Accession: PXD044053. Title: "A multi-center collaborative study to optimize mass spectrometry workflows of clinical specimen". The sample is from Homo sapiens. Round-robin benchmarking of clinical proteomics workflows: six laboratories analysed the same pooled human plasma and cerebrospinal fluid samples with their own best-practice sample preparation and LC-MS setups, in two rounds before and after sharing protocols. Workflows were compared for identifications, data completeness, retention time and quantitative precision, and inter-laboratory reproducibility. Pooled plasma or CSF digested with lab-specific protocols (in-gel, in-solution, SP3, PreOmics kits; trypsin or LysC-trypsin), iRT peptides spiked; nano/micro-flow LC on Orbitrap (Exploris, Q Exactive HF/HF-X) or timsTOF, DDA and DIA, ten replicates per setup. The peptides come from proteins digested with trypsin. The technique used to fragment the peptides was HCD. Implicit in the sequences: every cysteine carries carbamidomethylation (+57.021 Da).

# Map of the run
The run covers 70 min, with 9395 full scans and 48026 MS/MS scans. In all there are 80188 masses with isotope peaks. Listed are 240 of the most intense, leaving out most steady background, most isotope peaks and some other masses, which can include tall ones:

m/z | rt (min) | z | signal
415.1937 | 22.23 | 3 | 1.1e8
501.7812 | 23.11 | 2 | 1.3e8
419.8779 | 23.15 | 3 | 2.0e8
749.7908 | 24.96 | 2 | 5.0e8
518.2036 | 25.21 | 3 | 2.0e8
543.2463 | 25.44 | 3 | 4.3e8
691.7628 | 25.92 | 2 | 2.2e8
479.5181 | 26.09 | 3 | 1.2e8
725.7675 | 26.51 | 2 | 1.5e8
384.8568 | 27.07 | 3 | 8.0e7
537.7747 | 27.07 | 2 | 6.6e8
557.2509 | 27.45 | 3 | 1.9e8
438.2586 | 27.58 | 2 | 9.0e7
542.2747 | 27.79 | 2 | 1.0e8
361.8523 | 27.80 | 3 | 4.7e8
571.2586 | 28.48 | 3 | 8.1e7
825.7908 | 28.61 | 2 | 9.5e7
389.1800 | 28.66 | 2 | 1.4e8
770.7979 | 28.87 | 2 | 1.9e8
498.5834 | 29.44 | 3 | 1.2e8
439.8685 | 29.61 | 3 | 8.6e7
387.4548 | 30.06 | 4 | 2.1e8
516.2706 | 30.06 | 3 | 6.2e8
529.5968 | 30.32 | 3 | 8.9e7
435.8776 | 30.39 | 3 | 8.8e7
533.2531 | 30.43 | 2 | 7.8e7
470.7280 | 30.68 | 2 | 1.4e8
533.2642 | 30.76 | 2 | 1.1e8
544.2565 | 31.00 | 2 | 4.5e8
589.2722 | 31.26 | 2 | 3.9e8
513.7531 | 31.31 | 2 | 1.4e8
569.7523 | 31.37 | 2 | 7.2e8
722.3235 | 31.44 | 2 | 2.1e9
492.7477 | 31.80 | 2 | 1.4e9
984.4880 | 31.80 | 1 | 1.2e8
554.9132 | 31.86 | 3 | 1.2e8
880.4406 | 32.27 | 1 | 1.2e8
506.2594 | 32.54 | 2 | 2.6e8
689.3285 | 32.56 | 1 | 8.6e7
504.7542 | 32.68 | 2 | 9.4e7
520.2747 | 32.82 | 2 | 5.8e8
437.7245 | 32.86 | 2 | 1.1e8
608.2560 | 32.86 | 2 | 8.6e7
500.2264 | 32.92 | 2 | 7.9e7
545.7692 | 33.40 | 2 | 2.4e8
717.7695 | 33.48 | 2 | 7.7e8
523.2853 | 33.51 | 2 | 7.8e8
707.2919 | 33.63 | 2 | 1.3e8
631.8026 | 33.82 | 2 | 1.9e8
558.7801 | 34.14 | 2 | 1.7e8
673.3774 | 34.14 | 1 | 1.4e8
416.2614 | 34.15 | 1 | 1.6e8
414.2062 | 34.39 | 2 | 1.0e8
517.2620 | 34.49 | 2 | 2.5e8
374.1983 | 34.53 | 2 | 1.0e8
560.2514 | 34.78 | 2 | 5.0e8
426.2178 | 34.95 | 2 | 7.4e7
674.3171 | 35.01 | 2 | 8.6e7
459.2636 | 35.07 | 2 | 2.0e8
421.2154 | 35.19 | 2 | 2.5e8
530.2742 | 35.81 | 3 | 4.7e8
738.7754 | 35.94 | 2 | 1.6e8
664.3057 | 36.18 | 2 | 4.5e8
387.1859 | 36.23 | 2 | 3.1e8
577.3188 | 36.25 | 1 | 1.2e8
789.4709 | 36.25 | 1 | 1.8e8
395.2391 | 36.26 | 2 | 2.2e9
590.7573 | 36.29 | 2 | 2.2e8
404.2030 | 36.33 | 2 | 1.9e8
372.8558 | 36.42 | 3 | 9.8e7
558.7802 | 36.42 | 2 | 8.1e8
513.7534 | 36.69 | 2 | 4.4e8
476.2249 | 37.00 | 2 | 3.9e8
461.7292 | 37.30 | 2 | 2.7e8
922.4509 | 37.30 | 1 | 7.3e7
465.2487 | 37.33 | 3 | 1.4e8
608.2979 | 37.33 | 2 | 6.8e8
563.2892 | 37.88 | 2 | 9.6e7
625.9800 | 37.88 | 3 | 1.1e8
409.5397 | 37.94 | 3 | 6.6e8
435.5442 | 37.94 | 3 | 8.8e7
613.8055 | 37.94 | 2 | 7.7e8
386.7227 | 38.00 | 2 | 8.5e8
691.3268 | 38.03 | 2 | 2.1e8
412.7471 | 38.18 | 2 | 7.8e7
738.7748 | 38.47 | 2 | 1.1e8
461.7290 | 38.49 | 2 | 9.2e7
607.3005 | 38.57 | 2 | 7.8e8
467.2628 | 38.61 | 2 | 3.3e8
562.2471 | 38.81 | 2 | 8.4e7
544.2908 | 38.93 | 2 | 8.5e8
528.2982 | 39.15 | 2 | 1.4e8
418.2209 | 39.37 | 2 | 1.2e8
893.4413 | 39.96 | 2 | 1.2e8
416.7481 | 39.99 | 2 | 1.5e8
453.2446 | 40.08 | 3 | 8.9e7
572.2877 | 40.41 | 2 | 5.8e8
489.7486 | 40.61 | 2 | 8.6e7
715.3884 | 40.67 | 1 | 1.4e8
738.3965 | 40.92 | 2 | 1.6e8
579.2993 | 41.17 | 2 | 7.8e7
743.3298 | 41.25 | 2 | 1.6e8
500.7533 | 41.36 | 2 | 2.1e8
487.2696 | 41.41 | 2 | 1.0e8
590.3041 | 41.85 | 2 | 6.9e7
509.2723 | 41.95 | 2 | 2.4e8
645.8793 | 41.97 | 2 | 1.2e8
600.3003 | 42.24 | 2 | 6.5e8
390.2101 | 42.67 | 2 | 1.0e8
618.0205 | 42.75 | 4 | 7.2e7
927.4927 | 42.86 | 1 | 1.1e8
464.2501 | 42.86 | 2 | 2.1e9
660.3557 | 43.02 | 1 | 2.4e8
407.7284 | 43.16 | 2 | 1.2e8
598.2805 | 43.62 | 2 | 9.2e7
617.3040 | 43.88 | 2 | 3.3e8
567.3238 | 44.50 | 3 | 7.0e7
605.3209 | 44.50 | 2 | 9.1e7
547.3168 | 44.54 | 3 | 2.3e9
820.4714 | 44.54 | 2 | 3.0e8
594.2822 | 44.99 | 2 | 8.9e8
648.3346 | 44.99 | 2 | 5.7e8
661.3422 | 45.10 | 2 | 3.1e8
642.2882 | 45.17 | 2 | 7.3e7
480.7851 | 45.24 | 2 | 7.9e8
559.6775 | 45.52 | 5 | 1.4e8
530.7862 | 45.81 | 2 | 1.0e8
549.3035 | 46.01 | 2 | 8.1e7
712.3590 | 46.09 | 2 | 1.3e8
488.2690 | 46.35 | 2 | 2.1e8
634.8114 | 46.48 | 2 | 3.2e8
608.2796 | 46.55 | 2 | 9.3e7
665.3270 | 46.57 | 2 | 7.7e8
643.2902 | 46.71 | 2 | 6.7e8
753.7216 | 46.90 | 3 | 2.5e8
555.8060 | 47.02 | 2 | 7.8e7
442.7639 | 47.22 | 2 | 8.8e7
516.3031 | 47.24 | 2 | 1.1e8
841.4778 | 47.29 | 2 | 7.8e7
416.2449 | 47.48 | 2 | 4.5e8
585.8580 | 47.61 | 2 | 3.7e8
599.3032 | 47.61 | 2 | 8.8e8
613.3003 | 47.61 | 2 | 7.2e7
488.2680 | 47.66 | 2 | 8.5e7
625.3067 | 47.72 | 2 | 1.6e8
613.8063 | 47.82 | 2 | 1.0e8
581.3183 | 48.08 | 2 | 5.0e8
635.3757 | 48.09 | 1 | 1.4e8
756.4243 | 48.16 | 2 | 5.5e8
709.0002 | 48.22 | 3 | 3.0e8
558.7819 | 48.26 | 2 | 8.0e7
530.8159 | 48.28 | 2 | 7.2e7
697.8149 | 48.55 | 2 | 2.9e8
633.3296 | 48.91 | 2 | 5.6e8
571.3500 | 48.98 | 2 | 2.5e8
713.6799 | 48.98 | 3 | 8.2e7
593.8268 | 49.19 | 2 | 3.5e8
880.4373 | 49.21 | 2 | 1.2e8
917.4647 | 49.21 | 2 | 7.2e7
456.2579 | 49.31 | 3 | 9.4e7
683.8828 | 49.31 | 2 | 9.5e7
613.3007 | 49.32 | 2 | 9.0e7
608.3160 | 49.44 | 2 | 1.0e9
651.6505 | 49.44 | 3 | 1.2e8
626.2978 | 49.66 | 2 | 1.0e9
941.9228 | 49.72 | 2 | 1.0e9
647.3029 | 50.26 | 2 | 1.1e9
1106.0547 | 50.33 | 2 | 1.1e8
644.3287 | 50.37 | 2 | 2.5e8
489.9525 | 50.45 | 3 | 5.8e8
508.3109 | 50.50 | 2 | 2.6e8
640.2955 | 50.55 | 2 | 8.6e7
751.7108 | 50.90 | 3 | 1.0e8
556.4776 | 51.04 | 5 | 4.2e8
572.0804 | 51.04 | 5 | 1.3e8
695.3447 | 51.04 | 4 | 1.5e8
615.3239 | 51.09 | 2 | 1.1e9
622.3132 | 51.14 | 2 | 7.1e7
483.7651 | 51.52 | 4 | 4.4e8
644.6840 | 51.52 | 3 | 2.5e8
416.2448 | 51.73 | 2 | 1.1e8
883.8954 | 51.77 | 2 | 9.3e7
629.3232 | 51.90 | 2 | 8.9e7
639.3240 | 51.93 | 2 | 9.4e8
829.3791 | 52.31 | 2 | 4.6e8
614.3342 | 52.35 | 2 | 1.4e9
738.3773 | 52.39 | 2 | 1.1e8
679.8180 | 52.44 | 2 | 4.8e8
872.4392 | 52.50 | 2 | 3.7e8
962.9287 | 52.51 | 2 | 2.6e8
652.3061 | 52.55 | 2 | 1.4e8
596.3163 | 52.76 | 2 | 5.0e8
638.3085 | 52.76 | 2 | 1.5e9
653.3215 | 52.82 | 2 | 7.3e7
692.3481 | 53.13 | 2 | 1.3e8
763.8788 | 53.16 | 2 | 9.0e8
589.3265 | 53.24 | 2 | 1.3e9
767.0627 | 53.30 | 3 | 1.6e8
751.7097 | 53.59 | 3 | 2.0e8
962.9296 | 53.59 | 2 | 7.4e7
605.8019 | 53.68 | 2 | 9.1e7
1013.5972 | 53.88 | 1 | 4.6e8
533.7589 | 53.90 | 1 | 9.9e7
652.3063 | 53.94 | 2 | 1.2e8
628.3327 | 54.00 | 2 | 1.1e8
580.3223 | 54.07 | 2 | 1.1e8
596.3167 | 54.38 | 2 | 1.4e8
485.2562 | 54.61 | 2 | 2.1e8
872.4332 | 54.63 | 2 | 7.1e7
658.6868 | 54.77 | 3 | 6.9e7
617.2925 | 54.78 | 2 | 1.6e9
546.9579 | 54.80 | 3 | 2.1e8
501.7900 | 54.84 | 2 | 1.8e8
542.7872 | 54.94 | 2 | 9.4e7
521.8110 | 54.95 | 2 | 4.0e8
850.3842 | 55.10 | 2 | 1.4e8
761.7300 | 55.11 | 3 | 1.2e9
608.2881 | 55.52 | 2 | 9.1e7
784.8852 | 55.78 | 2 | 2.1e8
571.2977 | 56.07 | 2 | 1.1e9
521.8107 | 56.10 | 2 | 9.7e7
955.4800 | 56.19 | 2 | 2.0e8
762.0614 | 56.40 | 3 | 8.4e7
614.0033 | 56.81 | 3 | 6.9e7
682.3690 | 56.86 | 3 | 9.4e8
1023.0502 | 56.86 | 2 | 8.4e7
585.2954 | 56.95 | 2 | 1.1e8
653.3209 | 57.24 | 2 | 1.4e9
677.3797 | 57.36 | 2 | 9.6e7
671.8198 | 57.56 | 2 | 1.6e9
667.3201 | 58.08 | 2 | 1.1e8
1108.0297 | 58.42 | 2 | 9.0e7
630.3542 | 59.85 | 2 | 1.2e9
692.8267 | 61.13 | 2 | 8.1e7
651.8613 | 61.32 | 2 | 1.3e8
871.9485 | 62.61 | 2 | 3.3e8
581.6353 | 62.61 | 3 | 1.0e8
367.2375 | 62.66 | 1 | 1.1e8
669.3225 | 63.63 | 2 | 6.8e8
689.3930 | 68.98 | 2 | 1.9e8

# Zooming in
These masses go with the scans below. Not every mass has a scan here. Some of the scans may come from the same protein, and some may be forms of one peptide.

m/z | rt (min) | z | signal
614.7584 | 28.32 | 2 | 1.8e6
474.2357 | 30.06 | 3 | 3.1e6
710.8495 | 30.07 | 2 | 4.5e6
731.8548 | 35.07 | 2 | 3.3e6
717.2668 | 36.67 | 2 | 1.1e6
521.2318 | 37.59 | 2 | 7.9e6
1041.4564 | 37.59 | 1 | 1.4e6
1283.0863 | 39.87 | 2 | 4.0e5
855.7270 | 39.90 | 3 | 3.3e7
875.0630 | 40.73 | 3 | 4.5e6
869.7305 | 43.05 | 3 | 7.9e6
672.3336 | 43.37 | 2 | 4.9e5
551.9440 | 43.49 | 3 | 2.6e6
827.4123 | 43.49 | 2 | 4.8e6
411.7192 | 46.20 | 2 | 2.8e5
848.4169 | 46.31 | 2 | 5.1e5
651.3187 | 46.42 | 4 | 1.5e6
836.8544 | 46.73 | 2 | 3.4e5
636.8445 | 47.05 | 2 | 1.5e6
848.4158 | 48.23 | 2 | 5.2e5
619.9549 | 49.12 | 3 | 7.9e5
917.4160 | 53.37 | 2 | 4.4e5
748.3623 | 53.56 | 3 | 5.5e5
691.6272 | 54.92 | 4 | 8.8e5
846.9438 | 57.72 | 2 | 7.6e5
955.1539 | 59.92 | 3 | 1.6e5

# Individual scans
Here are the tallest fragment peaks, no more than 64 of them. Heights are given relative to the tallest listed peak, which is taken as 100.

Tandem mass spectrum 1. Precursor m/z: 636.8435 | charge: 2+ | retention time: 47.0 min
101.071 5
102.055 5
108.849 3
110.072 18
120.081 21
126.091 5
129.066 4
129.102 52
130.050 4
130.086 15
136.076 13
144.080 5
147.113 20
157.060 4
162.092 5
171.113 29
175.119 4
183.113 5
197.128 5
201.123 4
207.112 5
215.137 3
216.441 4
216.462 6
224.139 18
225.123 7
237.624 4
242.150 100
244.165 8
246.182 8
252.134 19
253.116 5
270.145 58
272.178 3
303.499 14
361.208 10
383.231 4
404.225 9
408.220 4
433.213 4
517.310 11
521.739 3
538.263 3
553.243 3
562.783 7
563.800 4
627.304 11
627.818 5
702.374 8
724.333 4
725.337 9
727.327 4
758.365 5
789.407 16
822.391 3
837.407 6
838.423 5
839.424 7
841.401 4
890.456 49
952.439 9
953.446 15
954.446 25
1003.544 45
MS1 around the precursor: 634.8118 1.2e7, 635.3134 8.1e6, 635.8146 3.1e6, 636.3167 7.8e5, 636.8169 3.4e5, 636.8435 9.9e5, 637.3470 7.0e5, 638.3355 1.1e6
Ranking:
1. [+42.0106]-NILTSNNIDVK: medium, 80%
From: Apolipoprotein D (APOD, P05090), if the peptide is right
Assignments: 242.150 a2, 270.145 b2, 129.102 y1-H2O, 890.456 y8, 1003.544 y9, 147.113 y1, 252.134 b2-H2O, 789.407 y7, 130.086 y1-NH3, 361.208 y3, 246.182 y2, 702.374 y6, 253.116 b2-NH3, 157.060 b1, 129.066 a1, 383.231 b3

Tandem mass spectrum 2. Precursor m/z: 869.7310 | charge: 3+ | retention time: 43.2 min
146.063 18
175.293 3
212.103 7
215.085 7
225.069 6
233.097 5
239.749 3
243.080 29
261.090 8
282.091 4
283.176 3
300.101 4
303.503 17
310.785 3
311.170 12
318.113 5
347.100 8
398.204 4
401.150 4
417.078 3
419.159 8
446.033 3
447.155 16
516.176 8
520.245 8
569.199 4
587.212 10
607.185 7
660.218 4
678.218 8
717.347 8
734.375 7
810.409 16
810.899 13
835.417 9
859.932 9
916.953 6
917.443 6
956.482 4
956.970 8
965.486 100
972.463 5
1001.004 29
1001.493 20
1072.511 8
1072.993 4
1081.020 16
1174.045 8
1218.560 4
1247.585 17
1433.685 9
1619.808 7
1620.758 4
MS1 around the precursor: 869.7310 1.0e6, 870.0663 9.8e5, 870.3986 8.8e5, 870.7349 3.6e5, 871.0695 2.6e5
Ranking:
1. [+42.0106]-MSGECAPNVSVSVSTSHTTISGGGSR: fairly high, 90%
From: Keratin, type II cytoskeletal 1 (KRT1, P04264) (or a close relative)
Assignments: 965.486 y20++, 1001.004 y21++, 243.080 b2-H2O, 146.063 a1, 1247.585 y13, 447.155 b4, 1081.020 y22++, 810.409 y17++, 311.170 internal PNV, 1433.685 y15, 835.417 y9, 859.932 y18++, 717.347 y15++, 419.159 a4, 347.100 internal GEC, 956.970 y20-NH3++, 261.090 b2, 520.245 y6, 1072.511 y22-NH3++, 1174.045 y24++, 678.218 b6, 734.375 y8, 212.103 internal PN, 607.185 b5, 1619.808 y17, 916.953 y19++, 318.113 b3, 233.097 a2, 300.101 b3-H2O, 956.482 y20-H2O++, 660.218 b6-H2O, 398.204 internal PNVS

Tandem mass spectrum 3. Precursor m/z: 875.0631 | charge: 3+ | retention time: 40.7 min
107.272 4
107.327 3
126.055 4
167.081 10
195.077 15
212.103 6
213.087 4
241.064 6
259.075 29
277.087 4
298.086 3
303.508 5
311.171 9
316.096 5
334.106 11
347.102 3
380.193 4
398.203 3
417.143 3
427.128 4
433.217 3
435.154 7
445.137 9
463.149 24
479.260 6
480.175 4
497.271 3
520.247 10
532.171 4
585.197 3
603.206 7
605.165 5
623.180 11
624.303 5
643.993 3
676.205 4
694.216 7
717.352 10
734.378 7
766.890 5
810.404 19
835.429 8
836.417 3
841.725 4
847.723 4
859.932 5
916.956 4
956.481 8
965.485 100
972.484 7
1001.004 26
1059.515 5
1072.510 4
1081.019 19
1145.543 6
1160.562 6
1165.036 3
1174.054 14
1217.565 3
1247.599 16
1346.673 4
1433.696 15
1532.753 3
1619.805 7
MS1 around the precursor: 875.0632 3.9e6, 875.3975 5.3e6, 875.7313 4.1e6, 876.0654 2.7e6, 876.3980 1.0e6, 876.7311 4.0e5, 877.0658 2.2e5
Against scan 2, this peptide measures about 16.00 Da heavier. Recurring here: that scan's y17, y17++, y18++, y19++, y20++, y21++, y22++ and y24++. Moved by the same mass: that scan's b2 to 277.087, b3 to 334.106, b4 to 463.149, b5 to 623.180, b6 to 694.216.
Ranking:
1. [+42.0106]-M[+15.9949]SGECAPNVSVSVSTSHTTISGGGSR: fairly high, 90%
From: Keratin, type II cytoskeletal 1 (KRT1, P04264) (or a close relative)
Assignments: 965.485 y20++, 259.075 b2-H2O, 1001.004 y21++, 463.149 b4, 810.404 y17++, 1081.019 y22++, 1247.599 y13, 1433.696 y15, 1174.054 y24++, 334.106 b3, 623.180 b5, 520.247 y6, 717.352 y15++, 311.171 internal PNV, 445.137 b4-H2O, 956.481 y20-H2O++, 835.429 y9, 694.216 b6, 435.154 a4, 1619.805 y17, 734.378 y8, 972.484 y10, 1160.562 y12, 212.103 internal PN, 1145.543 y23++, 1059.515 y11, 859.932 y18++, 316.096 b3-H2O, 605.165 b5-H2O, 766.890 y16++, 624.303 y13++, 1072.510 y22-NH3++, 916.956 y19++, 676.205 b6-H2O, 1346.673 y14, 213.087 b2-CH4SO, 277.087 b2, 398.203 internal PNVS, 1217.565 y25++, 347.102 internal GEC, 1165.036 y24-H2O++, 433.217 y5, 497.271 internal PNVSV, 1532.753 y16

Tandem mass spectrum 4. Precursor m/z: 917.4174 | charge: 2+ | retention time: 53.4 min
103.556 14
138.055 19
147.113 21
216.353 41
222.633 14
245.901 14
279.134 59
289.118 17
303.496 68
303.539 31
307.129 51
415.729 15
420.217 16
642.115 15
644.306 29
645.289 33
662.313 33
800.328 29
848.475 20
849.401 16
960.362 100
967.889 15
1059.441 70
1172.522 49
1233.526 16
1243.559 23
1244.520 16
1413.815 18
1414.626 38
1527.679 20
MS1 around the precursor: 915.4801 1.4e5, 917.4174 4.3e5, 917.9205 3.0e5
Ranking:
1. [+42.0106]-TYLGNALVCTCYGGSR: very low, 35%
From: Fibronectin (FN1, P02751), if the peptide is right
Assignments: 960.362 y8, 1059.441 y9, 279.134 a2, 307.129 b2, 1172.522 y10, 1414.626 y13, 662.313 b6, 645.289 b6-NH3, 800.328 y7, 644.306 b6-H2O, 1243.559 y11, 1527.679 y14, 289.118 b2-H2O, 420.217 b3

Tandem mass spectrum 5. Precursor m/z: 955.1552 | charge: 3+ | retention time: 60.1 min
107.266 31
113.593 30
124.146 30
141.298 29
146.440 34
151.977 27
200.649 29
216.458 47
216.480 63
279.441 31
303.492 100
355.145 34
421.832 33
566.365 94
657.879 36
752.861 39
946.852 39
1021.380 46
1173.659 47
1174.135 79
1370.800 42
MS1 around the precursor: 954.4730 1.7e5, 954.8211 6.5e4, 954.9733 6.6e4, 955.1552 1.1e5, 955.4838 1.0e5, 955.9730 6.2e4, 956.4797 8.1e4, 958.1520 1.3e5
Ranking: unassigned

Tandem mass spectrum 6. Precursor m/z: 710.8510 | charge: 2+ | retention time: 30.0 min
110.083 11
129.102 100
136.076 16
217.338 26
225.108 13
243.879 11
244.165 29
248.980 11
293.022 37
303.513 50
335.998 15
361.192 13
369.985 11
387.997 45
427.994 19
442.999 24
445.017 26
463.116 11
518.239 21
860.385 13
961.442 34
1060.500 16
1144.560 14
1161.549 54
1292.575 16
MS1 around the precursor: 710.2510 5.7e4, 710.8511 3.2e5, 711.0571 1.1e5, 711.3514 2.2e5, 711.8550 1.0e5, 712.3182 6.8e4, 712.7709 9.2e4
Ranking:
1. KMTVTDQVNCPK: high, 99%
From: Apolipoprotein D (APOD, P05090)
Assignments: 129.102 y1-H2O, 1161.549 y10, 961.442 y8, 244.165 y2, 518.239 y4, 1292.575 y11, 1060.500 y9, 361.192 b3, 860.385 y7

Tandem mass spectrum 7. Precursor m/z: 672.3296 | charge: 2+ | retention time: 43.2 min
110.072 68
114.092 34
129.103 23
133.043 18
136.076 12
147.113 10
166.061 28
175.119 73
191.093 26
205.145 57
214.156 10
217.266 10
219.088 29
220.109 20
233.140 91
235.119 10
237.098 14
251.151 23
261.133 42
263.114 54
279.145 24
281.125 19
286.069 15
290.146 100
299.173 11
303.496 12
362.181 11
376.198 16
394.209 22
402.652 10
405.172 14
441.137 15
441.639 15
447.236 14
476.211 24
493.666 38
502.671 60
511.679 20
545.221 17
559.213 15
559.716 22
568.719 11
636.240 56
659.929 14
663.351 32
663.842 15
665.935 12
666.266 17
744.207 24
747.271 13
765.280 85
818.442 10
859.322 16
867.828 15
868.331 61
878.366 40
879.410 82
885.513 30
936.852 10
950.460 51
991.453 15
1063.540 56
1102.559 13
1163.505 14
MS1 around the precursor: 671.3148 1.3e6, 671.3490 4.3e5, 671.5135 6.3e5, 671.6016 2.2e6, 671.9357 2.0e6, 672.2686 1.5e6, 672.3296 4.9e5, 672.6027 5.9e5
Ranking:
1. [+42.0106]-THLAPYSDELR: very low, 30%
From: Apolipoprotein A-I (APOA1, P02647), if the peptide is right
Assignments: 175.119 y1, 110.072 H immonium, 1063.540 y9, 263.114 b2-H2O, 950.460 y8, 394.209 b3, 281.125 b2, 376.198 b3-H2O, 447.236 b4-H2O, 136.076 Y immonium

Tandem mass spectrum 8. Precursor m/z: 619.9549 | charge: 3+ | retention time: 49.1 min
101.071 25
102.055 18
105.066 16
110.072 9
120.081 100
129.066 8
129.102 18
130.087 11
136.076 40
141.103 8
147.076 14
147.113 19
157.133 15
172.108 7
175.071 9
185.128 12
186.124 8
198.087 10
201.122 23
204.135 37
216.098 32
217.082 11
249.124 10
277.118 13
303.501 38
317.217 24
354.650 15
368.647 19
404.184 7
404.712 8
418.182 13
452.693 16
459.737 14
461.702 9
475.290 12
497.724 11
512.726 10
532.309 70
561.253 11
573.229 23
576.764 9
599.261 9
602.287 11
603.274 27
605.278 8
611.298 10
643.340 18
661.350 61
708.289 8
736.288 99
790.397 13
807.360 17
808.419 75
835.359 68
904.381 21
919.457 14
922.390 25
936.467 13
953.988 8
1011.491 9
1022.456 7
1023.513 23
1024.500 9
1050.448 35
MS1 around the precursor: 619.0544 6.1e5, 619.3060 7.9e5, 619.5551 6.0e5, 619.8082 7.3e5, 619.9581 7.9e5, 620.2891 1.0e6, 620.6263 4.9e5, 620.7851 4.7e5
Ranking:
1. [+42.0106]-DSGRDYVSQFEGSALGK: medium, 65%
From: Apolipoprotein A-I (APOA1, P02647), if the peptide is right
Assignments: 120.081 F immonium, 736.288 b6, 808.419 y8, 532.309 y6, 835.359 b7, 661.350 y7, 136.076 Y immonium, 204.135 y2, 1050.448 b9, 216.098 internal SQ, 101.071 Q immonium, 922.390 b8, 317.217 y3, 1023.513 y10, 573.229 b5, 904.381 b8-H2O, 147.113 y1, 368.647 b6++, 129.102 y1-H2O, 102.055 E immonium, 643.340 y7-H2O, 807.360 a7, 452.693 b8-H2O++, 157.133 internal AL-CO, 919.457 y9-NH3, 459.737 y9-H2O++, 418.182 b7++, 277.118 internal FE, 790.397 y8-H2O, 936.467 y9, 185.128 internal AL, 475.290 y5, 130.087 y1-NH3, 217.082 a2, 249.124 internal FE-CO, 198.087 internal SQ-H2O, 461.702 b8++, 599.261 b10++, 186.124 y2-H2O, 404.712 y8++, 1022.456 a9

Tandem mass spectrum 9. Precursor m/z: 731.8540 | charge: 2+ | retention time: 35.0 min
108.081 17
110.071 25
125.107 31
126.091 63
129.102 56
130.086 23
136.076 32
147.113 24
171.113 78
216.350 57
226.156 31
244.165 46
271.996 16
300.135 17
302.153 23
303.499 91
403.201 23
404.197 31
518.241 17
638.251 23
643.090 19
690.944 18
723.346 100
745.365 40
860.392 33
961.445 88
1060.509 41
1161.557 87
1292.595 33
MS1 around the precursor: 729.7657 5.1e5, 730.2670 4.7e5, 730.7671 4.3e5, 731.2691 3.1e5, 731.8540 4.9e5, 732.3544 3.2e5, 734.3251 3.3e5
Relative to scan 6, this peptide measures about 42.01 Da heavier. Shared peaks include that scan's y2, y4, y7, y8, y9, y10 and y11. Shifted by that mass: that scan's b3 to 403.201.
Ranking:
1. [+42.0106]-KMTVTDQVNCPK: fairly high, 90%
From: Apolipoprotein D (APOD, P05090)
Assignments: 723.346 p-NH3++, 961.445 y8, 1161.557 y10, 171.113 b1, 129.102 y1-H2O, 244.165 y2, 1060.509 y9, 745.365 y6, 1292.595 y11, 860.392 y7, 404.197 y3, 226.156 y2-H2O, 147.113 y1, 403.201 b3, 302.153 b2, 130.086 y1-NH3, 518.241 y4

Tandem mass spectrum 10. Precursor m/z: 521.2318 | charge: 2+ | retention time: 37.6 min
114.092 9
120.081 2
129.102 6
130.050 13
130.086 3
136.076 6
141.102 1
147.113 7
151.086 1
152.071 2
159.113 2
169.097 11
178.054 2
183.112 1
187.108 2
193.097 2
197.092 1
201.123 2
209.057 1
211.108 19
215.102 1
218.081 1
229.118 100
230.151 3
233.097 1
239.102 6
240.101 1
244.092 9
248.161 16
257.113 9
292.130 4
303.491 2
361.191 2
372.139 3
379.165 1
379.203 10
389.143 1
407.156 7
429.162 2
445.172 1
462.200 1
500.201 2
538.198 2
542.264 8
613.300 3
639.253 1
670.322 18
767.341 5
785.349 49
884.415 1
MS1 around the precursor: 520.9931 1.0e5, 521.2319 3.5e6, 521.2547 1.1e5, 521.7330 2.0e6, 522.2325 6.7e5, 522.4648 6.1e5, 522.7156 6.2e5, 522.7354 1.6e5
Ranking:
1. [+42.0106]-DVDGAYMTK: fairly high, 85%
From: Keratin, type II cytoskeletal 1 (KRT1, P04264) (or a close relative)
Assignments: 229.118 a2, 785.349 y7, 670.322 y6, 248.161 y2, 130.050 a1, 379.203 y3, 257.113 b2, 244.092 internal DGA, 542.264 y4, 147.113 y1, 407.156 internal DGAY, 136.076 Y immonium, 239.102 b2-H2O, 129.102 y1-H2O, 767.341 y7-H2O, 292.130 internal GAY, 372.139 b3, 613.300 y5, 130.086 y1-NH3, 230.151 y2-H2O, 429.162 b4, 361.191 y3-H2O, 187.108 internal VD-CO, 500.201 b5, 884.415 y8, 233.097 internal MT, 215.102 internal VD

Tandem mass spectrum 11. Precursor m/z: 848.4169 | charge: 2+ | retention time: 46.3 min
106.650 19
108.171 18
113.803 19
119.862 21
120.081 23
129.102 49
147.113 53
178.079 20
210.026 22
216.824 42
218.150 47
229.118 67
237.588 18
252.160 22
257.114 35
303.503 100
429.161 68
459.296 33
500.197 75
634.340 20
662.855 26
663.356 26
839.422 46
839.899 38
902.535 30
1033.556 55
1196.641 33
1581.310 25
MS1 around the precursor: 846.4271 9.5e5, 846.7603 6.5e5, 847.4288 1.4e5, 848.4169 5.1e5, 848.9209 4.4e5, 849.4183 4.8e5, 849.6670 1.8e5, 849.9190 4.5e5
Against scan 10, this peptide measures about 654.37 Da heavier. The peaks in common include scan 10's b2, b4, b5 and y1. Shifted by that mass: scan 10's y2 to 902.535 (y8 here), y4 to 1196.641 (y10 here).
Ranking:
1. [+42.0106]-DVDGAYMTKVDLQAK: fairly high, 85%
From: Keratin, type II cytoskeletal 1 (KRT1, P04264) (or a close relative)
Assignments: 500.197 b5, 429.161 b4, 229.118 a2, 147.113 y1, 129.102 y1-H2O, 218.150 y2, 839.422 p-H2O++, 839.899 p-NH3++, 257.114 b2, 459.296 y4, 1196.641 y10, 902.535 y8, 663.356 y12++ iso1, 662.855 y12++, 634.340 y11++

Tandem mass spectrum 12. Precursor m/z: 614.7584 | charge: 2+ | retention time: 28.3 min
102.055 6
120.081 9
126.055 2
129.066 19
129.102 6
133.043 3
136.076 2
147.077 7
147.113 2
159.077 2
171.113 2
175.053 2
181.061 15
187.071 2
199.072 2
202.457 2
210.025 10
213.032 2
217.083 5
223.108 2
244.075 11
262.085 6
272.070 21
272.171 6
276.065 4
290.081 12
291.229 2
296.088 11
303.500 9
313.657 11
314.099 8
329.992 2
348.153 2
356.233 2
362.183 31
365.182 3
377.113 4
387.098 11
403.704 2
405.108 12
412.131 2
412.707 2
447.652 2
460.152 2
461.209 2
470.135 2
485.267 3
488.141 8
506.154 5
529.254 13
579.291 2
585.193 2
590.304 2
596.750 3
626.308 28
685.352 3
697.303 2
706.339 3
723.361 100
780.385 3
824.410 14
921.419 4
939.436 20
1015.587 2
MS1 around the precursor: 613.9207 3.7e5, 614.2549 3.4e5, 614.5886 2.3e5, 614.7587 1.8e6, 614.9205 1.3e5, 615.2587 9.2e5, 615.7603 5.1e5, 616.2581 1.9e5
Ranking:
1. [+42.0106]-SCDTPPPCPR: fairly high, 90%
From: Immunoglobulin heavy constant gamma 3 (IGHG3, P01860)
Assignments: 723.361 y6, 362.183 y6++, 626.308 y5, 272.070 b2-H2O, 939.436 y8, 824.410 y7, 529.254 y4, 405.108 b3, 290.081 b2, 387.098 b3-H2O, 313.657 y5++, 488.141 b4-H2O, 102.055 a1, 272.171 y2, 262.085 a2, 217.083 internal DT, 506.154 b4, 921.419 y8-H2O, 377.113 a3, 276.065 internal CD, 706.339 y6-NH3, 133.043 C(cam) immonium, 199.072 internal DT-H2O, 403.704 y7-H2O++, 585.193 b5-H2O, 412.707 y7++

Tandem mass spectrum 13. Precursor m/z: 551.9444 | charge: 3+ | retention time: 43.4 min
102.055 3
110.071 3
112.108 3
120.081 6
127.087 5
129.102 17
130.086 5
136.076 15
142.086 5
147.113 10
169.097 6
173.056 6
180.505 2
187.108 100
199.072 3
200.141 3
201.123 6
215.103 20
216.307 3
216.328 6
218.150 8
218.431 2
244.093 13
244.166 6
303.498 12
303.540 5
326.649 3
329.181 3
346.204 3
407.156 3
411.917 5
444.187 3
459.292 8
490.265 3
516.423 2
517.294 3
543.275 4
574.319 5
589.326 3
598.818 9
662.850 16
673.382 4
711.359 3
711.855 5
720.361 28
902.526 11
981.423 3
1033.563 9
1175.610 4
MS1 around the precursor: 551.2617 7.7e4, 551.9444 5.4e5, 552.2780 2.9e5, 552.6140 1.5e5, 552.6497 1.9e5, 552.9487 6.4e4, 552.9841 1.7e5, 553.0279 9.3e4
Relative to scan 11, the neutral mass is about 42.01 Da lighter. Recurring here: scan 11's y1, y2, y4, y8 and y12++. Shifted by that mass: scan 11's b2 to 215.103.
Ranking:
1. DVDGAYMTKVDLQAK: high, 99%
From: Keratin, type II cytoskeletal 1 (KRT1, P04264) (or a close relative)
Assignments: 187.108 a2, 720.361 y13++, 215.103 b2, 129.102 y1-H2O, 662.850 y12++, 136.076 Y immonium, 244.093 internal DGA, 902.526 y8, 147.113 y1, 1033.563 y9, 598.818 y10++, 218.150 y2, 459.292 y4, 173.056 internal DG, 201.123 y2-NH3, 574.319 y5, 130.086 y1-NH3, 711.855 y13-NH3++, 673.382 y6, 711.359 y13-H2O++, 517.294 y9++, 407.156 internal DGAY, 981.423 b9, 200.141 y2-H2O, 329.181 y3-NH3, 346.204 y3

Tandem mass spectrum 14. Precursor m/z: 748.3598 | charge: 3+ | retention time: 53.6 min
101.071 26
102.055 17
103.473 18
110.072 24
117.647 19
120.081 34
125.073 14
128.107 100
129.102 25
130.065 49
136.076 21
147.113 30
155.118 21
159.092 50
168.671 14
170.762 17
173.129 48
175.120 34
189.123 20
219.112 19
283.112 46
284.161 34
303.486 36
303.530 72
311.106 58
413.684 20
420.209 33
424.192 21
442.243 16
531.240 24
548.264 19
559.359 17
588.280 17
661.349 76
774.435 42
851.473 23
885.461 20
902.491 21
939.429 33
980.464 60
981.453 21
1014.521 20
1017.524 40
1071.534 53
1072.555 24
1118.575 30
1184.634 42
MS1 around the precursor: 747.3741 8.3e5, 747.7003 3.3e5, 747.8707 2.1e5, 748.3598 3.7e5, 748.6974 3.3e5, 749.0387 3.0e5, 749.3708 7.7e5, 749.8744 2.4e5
Ranking:
1. [+42.0106]-LQSGTHCLWTDQLLQGSEK: medium, 80%
From: Metalloproteinase inhibitor 1 (TIMP1, P01033), if the peptide is right
Assignments: 128.107 a1, 661.349 y6, 980.464 y17++, 159.092 W immonium, 774.435 y7, 1017.524 y9, 284.161 b2, 939.429 b8, 420.209 y4, 147.113 y1, 1118.575 y10, 101.071 Q immonium, 129.102 y1-H2O, 110.072 H immonium, 531.240 y5-NH3, 902.491 y8, 413.684 b7++, 885.461 y8-NH3, 548.264 y5, 102.055 E immonium

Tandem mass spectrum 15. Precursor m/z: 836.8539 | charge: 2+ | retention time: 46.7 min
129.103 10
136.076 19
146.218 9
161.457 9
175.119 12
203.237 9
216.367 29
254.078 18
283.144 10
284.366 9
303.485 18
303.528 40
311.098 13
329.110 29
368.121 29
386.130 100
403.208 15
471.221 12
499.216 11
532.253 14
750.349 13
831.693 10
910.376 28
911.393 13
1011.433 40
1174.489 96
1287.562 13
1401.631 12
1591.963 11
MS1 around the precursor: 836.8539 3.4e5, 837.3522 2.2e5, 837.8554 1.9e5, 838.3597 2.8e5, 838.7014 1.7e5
Ranking:
1. [+42.0106]-NDGGIYTCFAENNR: fairly high, 85%
From: Contactin-1 (CNTN1, Q12860)
Assignments: 386.130 b4, 1174.489 y9, 1011.433 y8, 329.110 b3, 368.121 b4-H2O, 910.376 y7, 136.076 Y immonium, 254.078 b2-H2O, 403.208 y3, 532.253 y4, 750.349 y6, 311.098 b3-H2O, 1287.562 y10, 175.119 y1, 471.221 a5, 1401.631 y12, 499.216 b5

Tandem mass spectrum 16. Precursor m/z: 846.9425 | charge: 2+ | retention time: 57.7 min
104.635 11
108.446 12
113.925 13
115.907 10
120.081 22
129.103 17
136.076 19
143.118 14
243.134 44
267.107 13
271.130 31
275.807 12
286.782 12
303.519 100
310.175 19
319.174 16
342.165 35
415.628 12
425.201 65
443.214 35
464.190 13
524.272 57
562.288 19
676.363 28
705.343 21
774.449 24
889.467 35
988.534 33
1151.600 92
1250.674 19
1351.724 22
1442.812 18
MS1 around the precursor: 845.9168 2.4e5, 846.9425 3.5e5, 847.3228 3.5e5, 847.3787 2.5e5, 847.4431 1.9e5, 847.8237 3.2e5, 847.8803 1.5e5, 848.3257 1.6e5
Ranking:
1. [+42.0106]-DLATVYVDVLKDSGR: fairly high, 85%
From: Apolipoprotein A-I (APOA1, P02647)
Assignments: 1151.600 y10, 425.201 b4-H2O, 524.272 b5-H2O, 243.134 a2, 889.467 y8, 342.165 b3, 443.214 b4, 988.534 y9, 271.130 b2, 676.363 y12++, 774.449 y7, 1351.724 y12, 705.343 b6, 136.076 Y immonium, 1250.674 y11, 562.288 y5, 319.174 y3

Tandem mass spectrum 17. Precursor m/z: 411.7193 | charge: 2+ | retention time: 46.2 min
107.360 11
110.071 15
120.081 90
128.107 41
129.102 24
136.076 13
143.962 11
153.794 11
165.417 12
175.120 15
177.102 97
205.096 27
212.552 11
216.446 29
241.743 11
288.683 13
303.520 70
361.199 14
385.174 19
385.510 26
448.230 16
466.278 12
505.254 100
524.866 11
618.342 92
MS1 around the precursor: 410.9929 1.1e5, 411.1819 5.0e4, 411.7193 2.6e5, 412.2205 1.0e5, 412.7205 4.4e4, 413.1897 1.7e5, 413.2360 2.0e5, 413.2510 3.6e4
Ranking:
1. GFLGCIR: medium, 75%
From: Contactin-associated protein-like 2 (CNTNAP2, Q9UHC6) (or a close relative), if the peptide is right
Assignments: 505.254 y4, 177.102 a2, 618.342 y5, 120.081 F immonium, 205.096 b2, 448.230 y3, 175.120 y1

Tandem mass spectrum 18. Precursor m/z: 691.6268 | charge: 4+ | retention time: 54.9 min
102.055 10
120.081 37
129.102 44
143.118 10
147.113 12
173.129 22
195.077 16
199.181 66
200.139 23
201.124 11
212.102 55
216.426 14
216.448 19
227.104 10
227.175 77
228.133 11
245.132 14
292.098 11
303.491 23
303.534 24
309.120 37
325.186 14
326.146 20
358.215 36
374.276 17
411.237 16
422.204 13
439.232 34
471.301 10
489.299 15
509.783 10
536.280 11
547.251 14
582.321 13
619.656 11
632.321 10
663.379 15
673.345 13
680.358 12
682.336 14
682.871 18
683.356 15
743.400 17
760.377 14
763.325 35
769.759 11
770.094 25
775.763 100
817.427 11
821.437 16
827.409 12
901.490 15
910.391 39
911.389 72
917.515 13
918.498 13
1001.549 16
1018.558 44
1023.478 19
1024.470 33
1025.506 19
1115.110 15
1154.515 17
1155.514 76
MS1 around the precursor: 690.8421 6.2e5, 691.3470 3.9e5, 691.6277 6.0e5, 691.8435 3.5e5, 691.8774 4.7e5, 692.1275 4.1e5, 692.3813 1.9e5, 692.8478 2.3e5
Ranking:
1. NPNLPPETVDSLKNILTSNNIDVKK: high, 99%
From: Apolipoprotein D (APOD, P05090)
Assignments: 775.763 y21+++, 212.102 b2, 1018.558 y9, 129.102 y1-H2O, 309.120 b3-NH3, 439.232 b4, 326.146 b3, 743.400 y20+++, 374.276 y3, 1001.549 y18++, 411.237 a4, 195.077 b2-NH3, 901.490 y16++, 489.299 y4, 325.186 internal PNL, 760.377 b14++, 422.204 b4-NH3, 917.515 y8, 147.113 y1, 536.280 b5, 471.301 y4-H2O, 102.055 E immonium, 509.783 y9++
Another precursor seems to contribute: IIMLFTDGGEER [z=2] - 227.175 b2, 358.215 b3, 547.251 y5, 763.325 y7, 910.391 y8, 1023.478 y9, 1154.515 y10

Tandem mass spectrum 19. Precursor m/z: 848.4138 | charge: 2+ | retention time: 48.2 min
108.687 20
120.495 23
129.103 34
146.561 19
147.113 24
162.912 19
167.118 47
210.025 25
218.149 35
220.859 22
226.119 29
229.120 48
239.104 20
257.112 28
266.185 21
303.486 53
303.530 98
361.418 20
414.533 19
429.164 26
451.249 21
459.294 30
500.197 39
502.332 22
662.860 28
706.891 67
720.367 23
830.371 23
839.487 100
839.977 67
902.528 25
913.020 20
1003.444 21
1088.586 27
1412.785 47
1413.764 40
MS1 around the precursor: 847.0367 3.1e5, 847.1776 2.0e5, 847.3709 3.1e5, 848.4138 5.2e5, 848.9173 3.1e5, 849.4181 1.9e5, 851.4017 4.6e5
The same precursor as scan 11, but 2 min later. Shared peaks include scan 11's b2, b4, b5, y1, y2, y4, y8 and y12++.
Ranking:
1. [+42.0106]-DVDGAYMTKVDLQAK: medium, 70%
From: Keratin, type II cytoskeletal 1 (KRT1, P04264) (or a close relative), if the peptide is right
Assignments: 229.120 a2, 500.197 b5, 218.149 y2, 129.103 y1-H2O, 459.294 y4, 257.112 b2, 662.860 y12++, 429.164 b4, 902.528 y8, 147.113 y1, 720.367 y13++, 239.104 b2-H2O

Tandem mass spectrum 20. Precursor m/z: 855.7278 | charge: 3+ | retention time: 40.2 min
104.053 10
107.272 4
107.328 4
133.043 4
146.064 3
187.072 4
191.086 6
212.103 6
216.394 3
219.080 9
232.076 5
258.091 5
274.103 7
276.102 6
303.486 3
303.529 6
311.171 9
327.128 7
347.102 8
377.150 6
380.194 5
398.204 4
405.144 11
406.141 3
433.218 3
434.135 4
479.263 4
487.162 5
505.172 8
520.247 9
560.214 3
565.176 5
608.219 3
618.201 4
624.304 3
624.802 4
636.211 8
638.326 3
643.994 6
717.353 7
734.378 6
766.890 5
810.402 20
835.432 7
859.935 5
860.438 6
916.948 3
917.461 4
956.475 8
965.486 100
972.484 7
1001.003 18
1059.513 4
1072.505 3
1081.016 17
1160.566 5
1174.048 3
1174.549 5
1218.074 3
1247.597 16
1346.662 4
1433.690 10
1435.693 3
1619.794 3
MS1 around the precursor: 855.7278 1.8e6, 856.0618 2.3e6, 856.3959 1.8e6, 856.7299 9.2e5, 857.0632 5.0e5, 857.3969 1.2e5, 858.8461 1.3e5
Relative to scan 2, this peptide measures about 42.01 Da lighter. Shared peaks include that scan's y17, y17++, y18++, y19++, y20++, y21++, y22++ and y24++. Moved by the same mass: that scan's b2 to 219.080, b3 to 276.102, b4 to 405.144, b5 to 565.176, b6 to 636.211.
Ranking:
1. MSGECAPNVSVSVSTSHTTISGGGSR: high, 99%
From: Keratin, type II cytoskeletal 1 (KRT1, P04264) (or a close relative)
Assignments: 965.486 y20++, 810.402 y17++, 1001.003 y21++, 1081.016 y22++, 1247.597 y13, 405.144 b4, 1433.690 y15, 104.053 M immonium, 520.247 y6, 219.080 b2, 311.171 internal PNV, 636.211 b6, 956.475 y20-H2O++, 347.102 internal GEC, 717.353 y15++, 972.484 y10, 274.103 internal SGE, 835.432 y9, 377.150 a4, 860.438 y18++ iso1, 212.103 internal PN, 276.102 b3, 734.378 y8, 191.086 a2, 766.890 y16++, 1174.549 y24++ iso1, 565.176 b5, 232.076 internal CA, 859.935 y18++, 1160.566 y12, 258.091 b3-H2O, 618.201 b6-H2O, 434.135 internal SGEC, 133.043 C(cam) immonium, 1059.513 y11, 187.072 internal GE, 1346.662 y14, 624.802 y13++ iso1, 398.204 internal PNVS, 433.218 y5, 624.304 y13++, 608.219 a6, 1072.505 y22-NH3++, 1174.048 y24++, 1619.794 y17, 916.948 y19++

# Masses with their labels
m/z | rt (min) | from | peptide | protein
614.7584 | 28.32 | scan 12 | [+42.0106]-SCDTPPPCPR | IGHG3
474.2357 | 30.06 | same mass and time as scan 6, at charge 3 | KMTVTDQVNCPK | APOD
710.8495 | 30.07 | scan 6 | KMTVTDQVNCPK | APOD
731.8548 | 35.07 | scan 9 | [+42.0106]-KMTVTDQVNCPK | APOD
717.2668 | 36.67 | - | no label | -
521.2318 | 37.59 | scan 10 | [+42.0106]-DVDGAYMTK | KRT1 (or a close relative)
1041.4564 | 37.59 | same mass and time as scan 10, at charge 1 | [+42.0106]-DVDGAYMTK | KRT1 (or a close relative)
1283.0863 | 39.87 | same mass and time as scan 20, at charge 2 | MSGECAPNVSVSVSTSHTTISGGGSR | KRT1 (or a close relative)
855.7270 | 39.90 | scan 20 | MSGECAPNVSVSVSTSHTTISGGGSR | KRT1 (or a close relative)
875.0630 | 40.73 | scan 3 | [+42.0106]-M[+15.9949]SGECAPNVSVSVSTSHTTISGGGSR | KRT1 (or a close relative)
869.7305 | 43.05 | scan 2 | [+42.0106]-MSGECAPNVSVSVSTSHTTISGGGSR | KRT1 (or a close relative)
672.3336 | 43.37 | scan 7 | [+42.0106]-THLAPYSDELR (only a guess) | APOA1, if the peptide is right
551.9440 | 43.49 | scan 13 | DVDGAYMTKVDLQAK | KRT1 (or a close relative)
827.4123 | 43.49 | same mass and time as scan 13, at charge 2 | DVDGAYMTKVDLQAK | KRT1 (or a close relative)
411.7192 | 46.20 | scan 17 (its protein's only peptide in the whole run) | GFLGCIR (uncertain) | CNTNAP2 (or a close relative), if the peptide is right (rests on one peptide)
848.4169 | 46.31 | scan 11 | [+42.0106]-DVDGAYMTKVDLQAK | KRT1 (or a close relative)
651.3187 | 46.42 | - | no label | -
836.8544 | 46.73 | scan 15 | [+42.0106]-NDGGIYTCFAENNR | CNTN1
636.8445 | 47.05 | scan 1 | [+42.0106]-NILTSNNIDVK (uncertain) | APOD, if the peptide is right
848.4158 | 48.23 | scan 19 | [+42.0106]-DVDGAYMTKVDLQAK (uncertain) | KRT1 (or a close relative), if the peptide is right
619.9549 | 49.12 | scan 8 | [+42.0106]-DSGRDYVSQFEGSALGK (uncertain) | APOA1, if the peptide is right
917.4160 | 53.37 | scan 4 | [+42.0106]-TYLGNALVCTCYGGSR (only a guess) | FN1, if the peptide is right
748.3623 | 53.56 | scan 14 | [+42.0106]-LQSGTHCLWTDQLLQGSEK (uncertain) | TIMP1, if the peptide is right
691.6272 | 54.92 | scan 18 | NPNLPPETVDSLKNILTSNNIDVKK | APOD
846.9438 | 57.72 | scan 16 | [+42.0106]-DLATVYVDVLKDSGR | APOA1
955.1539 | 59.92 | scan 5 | no label | -

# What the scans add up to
- Scans 2, 3, 10, 11, 13 and 20: 3 peptides of Keratin, type II cytoskeletal 1 (KRT1, P04264). These scans cover residues 290-304 and 493-518 of its 644 residues. Scan 19 may belong here too.
- Scans 6, 9 and 18: 2 peptides of Apolipoprotein D (APOD, P05090). These scans cover residues 152-187 of its 189 residues. Scan 1 may belong here too.